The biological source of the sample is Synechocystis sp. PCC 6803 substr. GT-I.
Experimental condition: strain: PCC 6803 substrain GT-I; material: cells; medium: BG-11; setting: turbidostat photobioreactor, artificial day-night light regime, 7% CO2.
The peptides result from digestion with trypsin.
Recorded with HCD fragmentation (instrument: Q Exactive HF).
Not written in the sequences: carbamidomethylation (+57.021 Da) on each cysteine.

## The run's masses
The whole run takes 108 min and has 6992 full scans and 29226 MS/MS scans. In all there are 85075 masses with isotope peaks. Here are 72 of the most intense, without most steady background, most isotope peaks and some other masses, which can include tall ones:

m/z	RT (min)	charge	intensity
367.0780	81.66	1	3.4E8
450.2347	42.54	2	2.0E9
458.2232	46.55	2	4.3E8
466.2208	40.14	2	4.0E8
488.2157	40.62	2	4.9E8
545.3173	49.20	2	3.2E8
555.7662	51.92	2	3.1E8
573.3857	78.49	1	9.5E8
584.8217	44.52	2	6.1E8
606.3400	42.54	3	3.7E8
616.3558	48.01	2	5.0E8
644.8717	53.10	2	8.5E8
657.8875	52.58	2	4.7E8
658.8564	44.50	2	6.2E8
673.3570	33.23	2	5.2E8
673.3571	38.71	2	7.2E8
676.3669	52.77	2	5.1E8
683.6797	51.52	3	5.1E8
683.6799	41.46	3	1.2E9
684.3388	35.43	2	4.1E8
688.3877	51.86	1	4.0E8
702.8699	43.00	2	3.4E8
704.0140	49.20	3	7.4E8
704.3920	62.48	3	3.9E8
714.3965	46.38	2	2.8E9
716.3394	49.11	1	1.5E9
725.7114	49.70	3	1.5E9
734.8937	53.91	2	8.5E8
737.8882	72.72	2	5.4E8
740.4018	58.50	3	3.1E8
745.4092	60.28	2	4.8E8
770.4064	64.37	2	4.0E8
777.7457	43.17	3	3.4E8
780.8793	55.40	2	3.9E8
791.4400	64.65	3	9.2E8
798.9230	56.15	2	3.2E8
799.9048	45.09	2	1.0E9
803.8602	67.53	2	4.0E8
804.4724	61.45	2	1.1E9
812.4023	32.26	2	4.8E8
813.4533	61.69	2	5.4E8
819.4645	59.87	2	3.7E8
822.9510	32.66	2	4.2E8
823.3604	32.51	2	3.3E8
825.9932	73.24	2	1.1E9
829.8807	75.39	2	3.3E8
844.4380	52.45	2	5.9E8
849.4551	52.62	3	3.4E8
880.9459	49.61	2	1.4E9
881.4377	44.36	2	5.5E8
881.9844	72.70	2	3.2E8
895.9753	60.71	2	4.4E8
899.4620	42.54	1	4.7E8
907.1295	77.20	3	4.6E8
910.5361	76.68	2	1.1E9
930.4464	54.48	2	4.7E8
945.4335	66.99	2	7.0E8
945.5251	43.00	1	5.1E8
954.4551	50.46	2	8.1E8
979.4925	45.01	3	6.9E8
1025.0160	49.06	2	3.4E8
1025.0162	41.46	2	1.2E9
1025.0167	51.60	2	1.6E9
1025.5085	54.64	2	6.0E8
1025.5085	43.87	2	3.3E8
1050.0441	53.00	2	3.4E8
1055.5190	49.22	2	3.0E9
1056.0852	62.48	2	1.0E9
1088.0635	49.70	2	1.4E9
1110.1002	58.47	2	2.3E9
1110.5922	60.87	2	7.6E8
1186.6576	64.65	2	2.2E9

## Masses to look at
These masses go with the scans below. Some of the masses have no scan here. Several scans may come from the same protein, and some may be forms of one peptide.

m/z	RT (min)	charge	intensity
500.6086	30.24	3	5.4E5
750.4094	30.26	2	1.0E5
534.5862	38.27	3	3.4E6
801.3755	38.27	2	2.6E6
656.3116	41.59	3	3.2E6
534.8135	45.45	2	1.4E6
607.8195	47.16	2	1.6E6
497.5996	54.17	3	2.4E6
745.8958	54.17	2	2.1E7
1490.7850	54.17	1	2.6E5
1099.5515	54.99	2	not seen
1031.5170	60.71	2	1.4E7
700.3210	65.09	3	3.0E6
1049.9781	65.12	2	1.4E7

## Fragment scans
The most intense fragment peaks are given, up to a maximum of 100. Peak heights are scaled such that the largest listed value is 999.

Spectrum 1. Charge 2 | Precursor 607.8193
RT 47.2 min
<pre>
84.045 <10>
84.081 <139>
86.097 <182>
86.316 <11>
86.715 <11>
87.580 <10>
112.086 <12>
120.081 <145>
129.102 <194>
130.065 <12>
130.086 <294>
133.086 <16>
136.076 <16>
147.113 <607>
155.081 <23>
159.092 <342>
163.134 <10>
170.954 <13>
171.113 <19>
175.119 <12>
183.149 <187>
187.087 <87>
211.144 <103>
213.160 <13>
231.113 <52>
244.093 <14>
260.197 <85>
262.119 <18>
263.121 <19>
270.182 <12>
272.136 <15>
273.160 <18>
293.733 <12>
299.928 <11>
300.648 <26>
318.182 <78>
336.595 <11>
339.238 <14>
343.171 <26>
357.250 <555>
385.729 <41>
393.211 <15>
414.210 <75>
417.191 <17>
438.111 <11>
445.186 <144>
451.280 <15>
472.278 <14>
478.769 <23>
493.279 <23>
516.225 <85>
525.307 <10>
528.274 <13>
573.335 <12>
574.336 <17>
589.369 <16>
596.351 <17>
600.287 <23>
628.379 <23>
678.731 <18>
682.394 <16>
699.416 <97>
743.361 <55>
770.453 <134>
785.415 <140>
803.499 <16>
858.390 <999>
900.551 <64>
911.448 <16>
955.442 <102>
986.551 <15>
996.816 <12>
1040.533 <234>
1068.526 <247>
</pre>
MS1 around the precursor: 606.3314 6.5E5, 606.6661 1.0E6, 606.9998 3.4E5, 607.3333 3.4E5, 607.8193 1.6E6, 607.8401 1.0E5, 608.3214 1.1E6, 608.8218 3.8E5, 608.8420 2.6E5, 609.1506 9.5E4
Peak identities: y1+ at 147.113, y2+ at 260.197, y3+ at 357.250, y4+ at 472.278, y5+ at 628.379, y6+ at 699.416, y7+ at 770.453, y7++ at 385.729, y8++ at 478.769, b3+ at 445.186, b4+ at 516.225, b6+ at 743.361, b7+ at 858.390, b8+ at 955.442, b9+ at 1068.526, y1-H2O+ at 129.102, y1-NH3+ at 130.086, y3-H2O+ at 339.238, y6-NH3+ at 682.394, a1+ at 84.045, a2+ at 231.113, a3+ at 417.191, a9+ at 1040.533, int. PI-CO at 183.149, int. PI at 211.144, int. RD at 272.136, int. ARD at 343.171, int. AARD at 414.210, Imm-K-NH3 at 84.081, Imm-L/I at 86.097, Imm-R-NH3 at 112.086, Imm-F at 120.081, Imm-W at 159.092
Best candidate: (-17.03)-QFWAARDPIK (0.99)
Source protein: Pyruvate dehydrogenase E1 component subunit alpha (pdhA, P74490)

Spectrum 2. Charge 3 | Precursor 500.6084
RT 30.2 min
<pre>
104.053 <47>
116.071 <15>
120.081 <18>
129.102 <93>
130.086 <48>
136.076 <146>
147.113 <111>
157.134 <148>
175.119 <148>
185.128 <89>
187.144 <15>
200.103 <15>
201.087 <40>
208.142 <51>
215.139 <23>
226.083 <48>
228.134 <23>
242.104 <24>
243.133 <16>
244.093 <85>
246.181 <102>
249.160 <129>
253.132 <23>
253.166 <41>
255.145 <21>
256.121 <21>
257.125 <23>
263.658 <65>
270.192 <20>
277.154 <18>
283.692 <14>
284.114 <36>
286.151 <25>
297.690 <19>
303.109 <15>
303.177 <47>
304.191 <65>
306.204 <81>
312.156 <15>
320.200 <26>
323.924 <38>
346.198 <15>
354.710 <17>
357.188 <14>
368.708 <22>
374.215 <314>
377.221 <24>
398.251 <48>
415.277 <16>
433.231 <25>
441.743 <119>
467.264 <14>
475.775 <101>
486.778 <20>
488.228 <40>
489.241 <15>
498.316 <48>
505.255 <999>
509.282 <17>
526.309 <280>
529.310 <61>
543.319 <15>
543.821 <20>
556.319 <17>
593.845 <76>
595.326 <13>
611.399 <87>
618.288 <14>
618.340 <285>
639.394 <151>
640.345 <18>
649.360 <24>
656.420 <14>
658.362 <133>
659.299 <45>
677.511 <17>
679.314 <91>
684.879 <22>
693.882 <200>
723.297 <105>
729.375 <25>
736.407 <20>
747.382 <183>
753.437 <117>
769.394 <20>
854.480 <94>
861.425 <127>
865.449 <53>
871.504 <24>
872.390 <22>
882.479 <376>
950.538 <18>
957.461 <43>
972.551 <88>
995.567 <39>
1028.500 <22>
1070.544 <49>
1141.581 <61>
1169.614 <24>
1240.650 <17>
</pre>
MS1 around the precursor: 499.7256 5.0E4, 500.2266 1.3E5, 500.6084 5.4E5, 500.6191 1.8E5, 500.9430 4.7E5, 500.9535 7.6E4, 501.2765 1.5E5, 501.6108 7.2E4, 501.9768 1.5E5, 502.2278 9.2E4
Peak identities: y1+ at 175.119, y2+ at 303.177, y3+ at 374.215, y4+ at 505.255, y4++ at 253.132, y5+ at 618.340, y6+ at 747.382, y7+ at 861.425, b2+ at 270.192, b3+ at 398.251, b4+ at 526.309, b4++ at 263.658, b5+ at 639.394, b5++ at 320.200, b6+ at 753.437, b6++ at 377.221, b7+ at 882.479, b7++ at 441.743, b8+ at 995.567, y2-NH3+ at 286.151, y3-NH3+ at 357.188, y4-NH3+ at 488.228, y6-H2O+ at 729.375, b2-NH3+ at 253.166, b4-NH3+ at 509.282, b4-NH3++ at 255.145, b6-NH3+ at 736.407, b6-NH3++ at 368.708, b7-NH3+ at 865.449, b7-NH3++ at 433.231, a4+ at 498.316, a5+ at 611.399, a7+ at 854.480, int. AQ at 200.103, int. EI-CO at 215.139, int. NE-H2O at 226.083, int. LN at 228.134, int. EI at 243.133, int. NE at 244.093, int. QQ at 257.125, Imm-M at 104.053
Best candidate: IRQQLNEIMAQR (0.99)
Source protein: Probable ATP-dependent Clp protease proteolytic subunit 3 (clpP3, P74467)

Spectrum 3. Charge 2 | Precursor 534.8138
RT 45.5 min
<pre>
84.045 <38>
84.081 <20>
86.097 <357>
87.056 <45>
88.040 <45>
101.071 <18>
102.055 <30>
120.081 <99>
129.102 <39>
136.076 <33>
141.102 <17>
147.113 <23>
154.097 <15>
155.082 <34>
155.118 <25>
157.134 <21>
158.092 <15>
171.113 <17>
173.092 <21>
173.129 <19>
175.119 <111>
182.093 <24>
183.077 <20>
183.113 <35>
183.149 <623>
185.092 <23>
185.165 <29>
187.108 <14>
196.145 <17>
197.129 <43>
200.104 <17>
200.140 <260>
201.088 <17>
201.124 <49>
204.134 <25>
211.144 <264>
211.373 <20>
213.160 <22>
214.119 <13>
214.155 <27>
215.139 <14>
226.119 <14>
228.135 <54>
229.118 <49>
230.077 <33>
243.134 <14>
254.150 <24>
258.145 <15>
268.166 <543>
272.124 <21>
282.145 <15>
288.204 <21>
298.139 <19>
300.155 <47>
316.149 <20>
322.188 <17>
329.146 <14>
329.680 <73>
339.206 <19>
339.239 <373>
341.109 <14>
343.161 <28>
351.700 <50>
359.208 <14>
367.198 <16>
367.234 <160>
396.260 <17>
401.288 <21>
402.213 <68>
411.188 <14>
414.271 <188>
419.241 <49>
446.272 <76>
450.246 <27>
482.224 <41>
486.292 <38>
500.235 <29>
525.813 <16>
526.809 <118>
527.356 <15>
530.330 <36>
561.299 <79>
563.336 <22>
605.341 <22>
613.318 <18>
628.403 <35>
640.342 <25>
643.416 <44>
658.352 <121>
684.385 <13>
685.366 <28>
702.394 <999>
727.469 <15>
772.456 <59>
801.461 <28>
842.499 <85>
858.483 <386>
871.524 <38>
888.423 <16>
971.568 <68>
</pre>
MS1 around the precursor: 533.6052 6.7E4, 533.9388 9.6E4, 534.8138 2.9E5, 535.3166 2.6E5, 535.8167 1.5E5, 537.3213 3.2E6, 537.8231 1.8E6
Peak identities: y1+ at 175.119, y2+ at 322.188, y3+ at 419.241, y5+ at 605.341, y6+ at 702.394, y6++ at 351.700, y7+ at 801.461, y8+ at 858.483, y9+ at 971.568, y9++ at 486.292, b2+ at 211.144, b3+ at 268.166, b4+ at 367.234, y1-NH3+ at 158.092, y3-NH3+ at 402.213, y6-H2O+ at 684.385, y6-NH3+ at 685.366, b5-H2O+ at 446.272, a2+ at 183.149, a4+ at 339.239, precursor-H2O++ at 525.813, int. IG at 171.113, int. PS at 185.092, int. SV at 187.108, int. VP at 197.129, int. GVP at 254.150, Imm-L/I at 86.097, Imm-F at 120.081
Best candidate: PIGVPSVPFR (0.99)
Source protein: Probable ATP-dependent Clp protease proteolytic subunit 3 (clpP3, P74467)

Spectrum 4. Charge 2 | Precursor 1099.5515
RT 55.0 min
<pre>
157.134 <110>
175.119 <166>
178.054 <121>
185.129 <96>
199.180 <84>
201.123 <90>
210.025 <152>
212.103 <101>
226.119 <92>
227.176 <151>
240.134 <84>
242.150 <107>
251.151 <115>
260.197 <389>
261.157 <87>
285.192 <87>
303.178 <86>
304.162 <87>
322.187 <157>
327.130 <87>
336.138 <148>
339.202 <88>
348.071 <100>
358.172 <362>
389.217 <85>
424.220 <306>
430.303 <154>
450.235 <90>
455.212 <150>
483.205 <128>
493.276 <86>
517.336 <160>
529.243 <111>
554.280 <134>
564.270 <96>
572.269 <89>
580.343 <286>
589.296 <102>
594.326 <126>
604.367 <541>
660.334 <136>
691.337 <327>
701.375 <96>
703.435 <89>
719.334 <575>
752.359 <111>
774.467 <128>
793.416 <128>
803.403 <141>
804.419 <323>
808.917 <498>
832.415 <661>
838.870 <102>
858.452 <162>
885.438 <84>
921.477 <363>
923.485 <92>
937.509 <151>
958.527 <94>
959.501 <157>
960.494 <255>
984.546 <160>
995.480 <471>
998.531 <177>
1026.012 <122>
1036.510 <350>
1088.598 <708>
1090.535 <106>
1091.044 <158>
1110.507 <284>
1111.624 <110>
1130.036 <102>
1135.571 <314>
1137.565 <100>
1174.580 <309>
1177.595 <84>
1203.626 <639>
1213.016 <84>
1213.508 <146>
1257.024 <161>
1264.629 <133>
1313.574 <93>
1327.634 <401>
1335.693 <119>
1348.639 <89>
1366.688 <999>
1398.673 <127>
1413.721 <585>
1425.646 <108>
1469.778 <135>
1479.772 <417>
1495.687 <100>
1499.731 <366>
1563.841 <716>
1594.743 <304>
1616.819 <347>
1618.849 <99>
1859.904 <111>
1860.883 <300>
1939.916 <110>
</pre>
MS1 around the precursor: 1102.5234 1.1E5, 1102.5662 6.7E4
Peak identities: y2+ at 260.197, y4+ at 430.303, y5+ at 517.336, y6+ at 604.367, y7+ at 703.435, y8+ at 774.467, y11+ at 1088.598, y12+ at 1203.626, y13+ at 1366.688, y14+ at 1479.772, y15+ at 1616.819, y15++ at 808.917, y16++ at 858.452, y18++ at 960.494, b3+ at 336.138, b4+ at 483.205, b6+ at 719.334, b7+ at 832.415, b8+ at 995.480, b9+ at 1110.507, b13+ at 1495.687, b14+ at 1594.743, y17-NH3++ at 923.485, b5-H2O+ at 564.270, a4+ at 455.212, a6+ at 691.337, a7+ at 804.419, precursor-H2O++ at 1090.535, precursor-NH3++ at 1091.044, int. II-CO at 199.180, int. II at 227.176, int. HL at 251.151, int. HLYN(+0.98) at 529.243
Best candidate: MFGFVHLYN(+0.98)GQEAVSSGIIK (0.99)
Source protein: Pyruvate dehydrogenase E1 component subunit alpha (pdhA, P74490)

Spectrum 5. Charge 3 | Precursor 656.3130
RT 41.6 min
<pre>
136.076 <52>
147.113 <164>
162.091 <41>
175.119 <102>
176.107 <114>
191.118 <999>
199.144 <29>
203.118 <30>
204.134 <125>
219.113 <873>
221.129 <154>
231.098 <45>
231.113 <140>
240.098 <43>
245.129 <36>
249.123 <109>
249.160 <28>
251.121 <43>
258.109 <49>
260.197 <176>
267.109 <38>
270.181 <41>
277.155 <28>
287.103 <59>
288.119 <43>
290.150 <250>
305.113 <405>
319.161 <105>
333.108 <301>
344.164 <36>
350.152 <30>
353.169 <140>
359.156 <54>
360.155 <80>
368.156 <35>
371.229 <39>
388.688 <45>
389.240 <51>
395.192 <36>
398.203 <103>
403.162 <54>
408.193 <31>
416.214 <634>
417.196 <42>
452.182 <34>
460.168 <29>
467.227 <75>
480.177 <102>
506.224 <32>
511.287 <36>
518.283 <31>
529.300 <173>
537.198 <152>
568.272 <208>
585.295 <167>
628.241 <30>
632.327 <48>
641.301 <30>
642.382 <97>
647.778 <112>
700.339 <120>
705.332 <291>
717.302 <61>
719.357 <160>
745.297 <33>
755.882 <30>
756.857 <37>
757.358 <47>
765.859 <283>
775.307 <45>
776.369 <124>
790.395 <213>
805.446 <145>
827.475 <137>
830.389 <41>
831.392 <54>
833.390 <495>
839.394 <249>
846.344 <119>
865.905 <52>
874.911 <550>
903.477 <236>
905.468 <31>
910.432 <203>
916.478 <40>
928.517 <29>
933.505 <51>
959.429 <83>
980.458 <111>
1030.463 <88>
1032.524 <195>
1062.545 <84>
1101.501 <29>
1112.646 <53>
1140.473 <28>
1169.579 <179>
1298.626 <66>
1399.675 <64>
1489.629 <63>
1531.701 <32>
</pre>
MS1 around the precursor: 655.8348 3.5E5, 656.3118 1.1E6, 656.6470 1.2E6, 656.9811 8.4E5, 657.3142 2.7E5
Peak identities: y1+ at 147.113, y2+ at 260.197, y3+ at 389.240, y4+ at 518.283, y5+ at 632.327, y6+ at 719.357, y7+ at 790.395, y8+ at 903.477, y9+ at 1032.524, y10+ at 1169.579, y10++ at 585.295, y11+ at 1298.626, y12+ at 1399.675, y12++ at 700.339, y13++ at 765.859, y14++ at 839.394, y15++ at 874.911, y16++ at 910.432, b2+ at 219.113, b3+ at 290.150, y3-H2O+ at 371.229, y11-NH3++ at 641.301, y13-H2O++ at 756.857, y14-H2O++ at 830.389, y15-H2O++ at 865.905, a2+ at 191.118, int. TE at 231.098, int. EH at 267.109, int. AFM at 350.152, int. TEH at 368.156, int. SNEE at 460.168, y13-H2O++ M+1 at 757.358
Best candidate: FAAFMTEHELASNEELK (0.99)
Source protein: Pyruvate dehydrogenase E1 component subunit alpha (pdhA, P74490)

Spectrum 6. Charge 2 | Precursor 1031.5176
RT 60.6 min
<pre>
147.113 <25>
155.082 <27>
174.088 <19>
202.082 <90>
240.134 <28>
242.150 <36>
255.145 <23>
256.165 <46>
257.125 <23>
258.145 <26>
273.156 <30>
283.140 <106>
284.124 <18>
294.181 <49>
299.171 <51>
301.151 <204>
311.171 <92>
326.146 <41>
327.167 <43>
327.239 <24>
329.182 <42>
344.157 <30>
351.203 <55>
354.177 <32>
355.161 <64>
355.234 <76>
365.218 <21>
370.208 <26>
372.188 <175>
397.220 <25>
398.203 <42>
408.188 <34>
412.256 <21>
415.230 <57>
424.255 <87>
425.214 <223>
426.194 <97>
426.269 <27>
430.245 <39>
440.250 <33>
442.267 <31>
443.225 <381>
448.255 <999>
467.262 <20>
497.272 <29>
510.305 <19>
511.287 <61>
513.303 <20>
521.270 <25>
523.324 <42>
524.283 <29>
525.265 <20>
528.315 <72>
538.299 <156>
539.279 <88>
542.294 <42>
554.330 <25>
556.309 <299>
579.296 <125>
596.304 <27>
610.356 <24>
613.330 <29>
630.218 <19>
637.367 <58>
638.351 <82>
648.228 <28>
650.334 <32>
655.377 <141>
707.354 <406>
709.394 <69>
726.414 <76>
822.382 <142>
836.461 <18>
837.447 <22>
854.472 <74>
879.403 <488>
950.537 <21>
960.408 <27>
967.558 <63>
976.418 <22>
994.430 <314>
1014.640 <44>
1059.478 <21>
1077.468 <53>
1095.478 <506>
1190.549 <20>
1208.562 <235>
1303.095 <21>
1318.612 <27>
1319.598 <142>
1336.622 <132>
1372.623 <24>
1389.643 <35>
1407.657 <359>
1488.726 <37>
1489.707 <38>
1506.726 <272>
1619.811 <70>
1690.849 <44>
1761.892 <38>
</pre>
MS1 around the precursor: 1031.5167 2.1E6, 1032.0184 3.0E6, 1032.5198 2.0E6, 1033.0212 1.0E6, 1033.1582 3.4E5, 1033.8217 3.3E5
Peak identities: y1+ at 147.113, y2+ at 294.181, y3+ at 351.203, y4+ at 448.255, y5+ at 579.296, y6+ at 650.334, y7+ at 707.354, y8+ at 822.382, y9+ at 879.403, y10+ at 994.430, y11+ at 1095.478, y12+ at 1208.562, y13+ at 1336.622, y14+ at 1407.657, y15+ at 1506.726, y16+ at 1619.811, y17+ at 1690.849, y18+ at 1761.892, b2+ at 202.082, b3+ at 301.151, b4+ at 372.188, b5+ at 443.225, b6+ at 556.309, b7+ at 655.377, b8+ at 726.414, b9+ at 854.472, b10+ at 967.558, y4-H2O+ at 430.245, y11-H2O+ at 1077.468, y12-H2O+ at 1190.549, y13-H2O+ at 1318.612, y13-NH3+ at 1319.598, y14-H2O+ at 1389.643, y15-H2O+ at 1488.726, y15-NH3+ at 1489.707, b3-H2O+ at 283.140, b3-NH3+ at 284.124, b4-H2O+ at 354.177, b4-NH3+ at 355.161, b5-H2O+ at 425.214, b5-NH3+ at 426.194, b6-H2O+ at 538.299, b6-NH3+ at 539.279, b7-H2O+ at 637.367, b7-NH3+ at 638.351, b8-NH3+ at 709.394, b9-H2O+ at 836.461, b9-NH3+ at 837.447, b10-NH3+ at 950.537, a2+ at 174.088, a3+ at 273.156, a5+ at 415.230, a6+ at 528.315, int. PG at 155.082, int. SVA-H2O at 240.134, int. QI at 242.150, int. AAI at 256.165, int. SVA at 258.145, int. VAQ at 299.171, int. SVAA at 329.182, int. VAAI at 355.234, int. IVAQ at 412.256
Best candidate: NSVAAIVAQITN(+0.98)GN(+0.98)GAMPGFK (0.99)
Source protein: Cytochrome c6 (petJ, P46445)

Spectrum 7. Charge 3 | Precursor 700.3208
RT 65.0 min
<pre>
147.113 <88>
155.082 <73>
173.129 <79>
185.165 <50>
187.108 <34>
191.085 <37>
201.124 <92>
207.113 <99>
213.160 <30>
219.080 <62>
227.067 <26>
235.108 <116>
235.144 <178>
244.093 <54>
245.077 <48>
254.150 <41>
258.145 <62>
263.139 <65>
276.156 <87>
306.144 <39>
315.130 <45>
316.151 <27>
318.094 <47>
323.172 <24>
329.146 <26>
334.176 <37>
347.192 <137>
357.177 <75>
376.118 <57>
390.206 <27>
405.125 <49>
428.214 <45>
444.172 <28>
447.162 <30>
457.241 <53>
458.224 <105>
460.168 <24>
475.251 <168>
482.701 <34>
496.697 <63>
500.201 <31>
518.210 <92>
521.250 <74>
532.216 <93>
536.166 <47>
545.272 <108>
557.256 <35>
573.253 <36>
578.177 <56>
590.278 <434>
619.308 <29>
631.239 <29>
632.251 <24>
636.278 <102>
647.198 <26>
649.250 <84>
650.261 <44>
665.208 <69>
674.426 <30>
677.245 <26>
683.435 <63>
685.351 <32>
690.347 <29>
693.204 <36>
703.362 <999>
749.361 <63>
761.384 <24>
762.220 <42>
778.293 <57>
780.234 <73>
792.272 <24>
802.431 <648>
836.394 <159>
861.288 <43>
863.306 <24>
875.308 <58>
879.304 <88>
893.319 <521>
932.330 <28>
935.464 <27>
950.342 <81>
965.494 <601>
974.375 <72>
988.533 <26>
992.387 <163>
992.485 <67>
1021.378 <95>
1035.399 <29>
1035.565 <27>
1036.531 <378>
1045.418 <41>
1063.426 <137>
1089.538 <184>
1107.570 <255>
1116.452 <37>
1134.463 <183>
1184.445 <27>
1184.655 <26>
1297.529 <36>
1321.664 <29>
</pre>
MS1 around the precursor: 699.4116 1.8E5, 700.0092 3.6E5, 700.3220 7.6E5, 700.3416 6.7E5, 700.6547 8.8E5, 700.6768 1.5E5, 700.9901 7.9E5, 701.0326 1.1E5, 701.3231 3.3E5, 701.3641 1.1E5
Peak identities: y1+ at 147.113, y2+ at 276.156, y3+ at 347.192, y4+ at 475.251, y5+ at 590.278, y6+ at 703.362, y7+ at 802.431, y8+ at 965.494, y9+ at 1036.531, y10+ at 1107.570, y12+ at 1321.664, b2+ at 201.124, b3+ at 316.151, b5+ at 518.210, b6+ at 649.250, b7+ at 778.293, b8+ at 893.319, b9+ at 992.387, b10+ at 1063.426, b11+ at 1134.463, b12+ at 1297.529, y2-H2O+ at 258.145, y4-H2O+ at 457.241, y4-NH3+ at 458.224, y5-NH3+ at 573.253, y6-H2O+ at 685.351, b5-H2O+ at 500.201, b6-H2O+ at 631.239, b8-H2O+ at 875.308, b9-H2O+ at 974.375, b10-H2O+ at 1045.418, b11-H2O+ at 1116.452, a2+ at 173.129, int. VL-CO at 185.165, int. AY-CO at 207.113, int. VL at 213.160, int. ED-H2O at 227.067, int. AY at 235.108, int. YV-CO at 235.144, int. DQ at 244.093, int. ED at 245.077, int. YV at 263.139, int. AAY at 306.144, int. DQA at 315.130, int. DSD at 318.094, int. QAE at 329.146, int. AYV at 334.176, int. LDQ at 357.177, int. DME at 376.118, int. SDSD at 405.125, int. LDQA at 428.214, int. DQAE at 444.172
Best candidate: ISDSDMEDVAAYVLDQAEK (0.99)
Source protein: Cytochrome c6 (petJ, P46445)

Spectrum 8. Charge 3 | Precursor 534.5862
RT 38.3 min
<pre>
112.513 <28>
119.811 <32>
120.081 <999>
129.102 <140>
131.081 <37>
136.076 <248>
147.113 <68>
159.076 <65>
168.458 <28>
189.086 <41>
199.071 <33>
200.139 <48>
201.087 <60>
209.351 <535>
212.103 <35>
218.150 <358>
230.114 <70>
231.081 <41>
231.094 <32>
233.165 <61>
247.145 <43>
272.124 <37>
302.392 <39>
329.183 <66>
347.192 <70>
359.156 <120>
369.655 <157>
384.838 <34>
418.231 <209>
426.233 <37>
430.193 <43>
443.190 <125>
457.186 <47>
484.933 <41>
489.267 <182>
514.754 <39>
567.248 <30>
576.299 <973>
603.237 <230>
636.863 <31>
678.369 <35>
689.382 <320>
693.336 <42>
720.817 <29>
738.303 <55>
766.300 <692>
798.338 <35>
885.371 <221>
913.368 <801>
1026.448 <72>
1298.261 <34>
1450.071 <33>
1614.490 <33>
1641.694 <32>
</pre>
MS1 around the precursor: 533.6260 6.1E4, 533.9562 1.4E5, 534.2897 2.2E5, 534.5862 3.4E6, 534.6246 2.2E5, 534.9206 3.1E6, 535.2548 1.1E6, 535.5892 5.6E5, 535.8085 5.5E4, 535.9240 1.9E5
Peak identities: y1+ at 147.113, y2+ at 218.150, y3+ at 347.192, y4+ at 418.231, y5+ at 489.267, y6+ at 576.299, y7+ at 689.382, y12++ at 693.336, b5+ at 603.237, b6+ at 766.300, b7+ at 913.368, b7++ at 457.186, b8+ at 1026.448, y1-H2O+ at 129.102, y2-H2O+ at 200.139, y3-H2O+ at 329.183, b2-H2O+ at 199.071, a2+ at 189.086, a6+ at 738.303, a7+ at 885.371, int. SA-CO at 131.081, int. SA at 159.076, int. AE at 201.087, int. SAA-H2O at 212.103, int. SAA at 230.114, int. AAE at 272.124, int. SAAE at 359.156, Imm-F at 120.081, Imm-Y at 136.076
Best candidate: DTDRDYFLSAAEAK (0.99)
Source protein: Probable ATP-dependent Clp protease proteolytic subunit 3 (clpP3, P74467)

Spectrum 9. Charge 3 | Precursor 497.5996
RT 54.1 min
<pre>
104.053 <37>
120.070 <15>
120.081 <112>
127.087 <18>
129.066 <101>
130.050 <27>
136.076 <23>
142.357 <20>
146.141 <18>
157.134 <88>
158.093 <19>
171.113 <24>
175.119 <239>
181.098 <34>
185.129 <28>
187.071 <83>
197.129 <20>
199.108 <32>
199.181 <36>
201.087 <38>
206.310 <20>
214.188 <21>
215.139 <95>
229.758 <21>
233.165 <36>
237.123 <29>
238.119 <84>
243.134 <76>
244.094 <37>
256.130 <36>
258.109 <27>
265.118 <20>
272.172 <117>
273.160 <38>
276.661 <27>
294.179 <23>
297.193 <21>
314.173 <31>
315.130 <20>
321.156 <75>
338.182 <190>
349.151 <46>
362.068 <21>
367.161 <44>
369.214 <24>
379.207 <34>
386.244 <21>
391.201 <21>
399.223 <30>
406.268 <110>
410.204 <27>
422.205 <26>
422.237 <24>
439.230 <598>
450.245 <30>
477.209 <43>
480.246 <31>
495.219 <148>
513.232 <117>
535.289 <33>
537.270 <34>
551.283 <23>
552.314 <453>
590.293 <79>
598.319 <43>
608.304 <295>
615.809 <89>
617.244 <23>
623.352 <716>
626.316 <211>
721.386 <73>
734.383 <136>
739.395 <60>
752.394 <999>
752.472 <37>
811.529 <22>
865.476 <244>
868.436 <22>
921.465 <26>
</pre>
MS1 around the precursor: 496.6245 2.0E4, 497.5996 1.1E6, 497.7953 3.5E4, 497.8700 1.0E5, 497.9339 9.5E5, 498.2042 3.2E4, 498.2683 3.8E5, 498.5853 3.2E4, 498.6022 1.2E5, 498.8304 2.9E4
Peak identities: y1+ at 175.119, y2+ at 338.182, y3+ at 439.230, y4+ at 552.314, y4++ at 276.661, y5+ at 623.352, y6+ at 752.394, y7+ at 865.476, b2+ at 129.066, b3+ at 258.109, b4+ at 315.130, b6+ at 513.232, b7+ at 626.316, b8+ at 739.395, b9+ at 868.436, y1-NH3+ at 158.093, y2-NH3+ at 321.156, y3-NH3+ at 422.205, y4-NH3+ at 535.289, y6-H2O+ at 734.383, b6-H2O+ at 495.219, b7-H2O+ at 608.304, b8-H2O+ at 721.386, b10-H2O+ at 921.465, a7+ at 598.319, int. AL-CO at 157.134, int. PT-CO at 171.113, int. PT-H2O at 181.098, int. AL at 185.129, int. GE at 187.071, int. TL-H2O at 197.129, int. PT at 199.108, int. EA at 201.087, int. TL at 215.139, int. TY-CO at 237.123, int. GPT-H2O at 238.119, int. IE at 243.134, int. GEG at 244.094, int. GPT at 256.130, int. TY at 265.118, int. IEA at 314.173, int. GPTL at 369.214, Imm-Y at 136.076
Best candidate: AGEGPTLIEALTYR (0.99)
Source protein: Pyruvate dehydrogenase E1 component subunit alpha (pdhA, P74490)

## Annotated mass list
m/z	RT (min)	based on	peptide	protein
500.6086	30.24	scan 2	IRQQLNEIMAQR	clpP3
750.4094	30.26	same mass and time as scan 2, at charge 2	IRQQLNEIMAQR	clpP3
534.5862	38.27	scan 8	DTDRDYFLSAAEAK	clpP3
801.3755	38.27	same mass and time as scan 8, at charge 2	DTDRDYFLSAAEAK	clpP3
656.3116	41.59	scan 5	FAAFMTEHELASNEELK	pdhA
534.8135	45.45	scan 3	PIGVPSVPFR	clpP3
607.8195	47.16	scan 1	(-17.03)-QFWAARDPIK	pdhA
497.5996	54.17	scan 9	AGEGPTLIEALTYR	pdhA
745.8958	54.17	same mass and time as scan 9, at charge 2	AGEGPTLIEALTYR	pdhA
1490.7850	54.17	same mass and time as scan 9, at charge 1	AGEGPTLIEALTYR	pdhA
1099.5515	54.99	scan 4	MFGFVHLYN(+0.98)GQEAVSSGIIK	pdhA
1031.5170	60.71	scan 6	NSVAAIVAQITN(+0.98)GN(+0.98)GAMPGFK	petJ
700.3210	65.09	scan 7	ISDSDMEDVAAYVLDQAEK	petJ
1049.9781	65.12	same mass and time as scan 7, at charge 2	ISDSDMEDVAAYVLDQAEK	petJ

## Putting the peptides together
- Scans 1, 4, 5 and 9: 4 peptides of Pyruvate dehydrogenase E1 component subunit alpha (pdhA, P74490). These scans cover residues 48-67, 248-261, 280-289 and 291-307 of its 342 residues.
- Scans 2, 3 and 8: 3 peptides of Probable ATP-dependent Clp protease proteolytic subunit 3 (clpP3, P74467). These scans cover residues 2-11, 150-161 and 172-185 of its 202 residues.
- Scans 6 and 7: 2 peptides of Cytochrome c6 (petJ, P46445). These scans cover residues 77-97 and 100-118 of its 120 residues.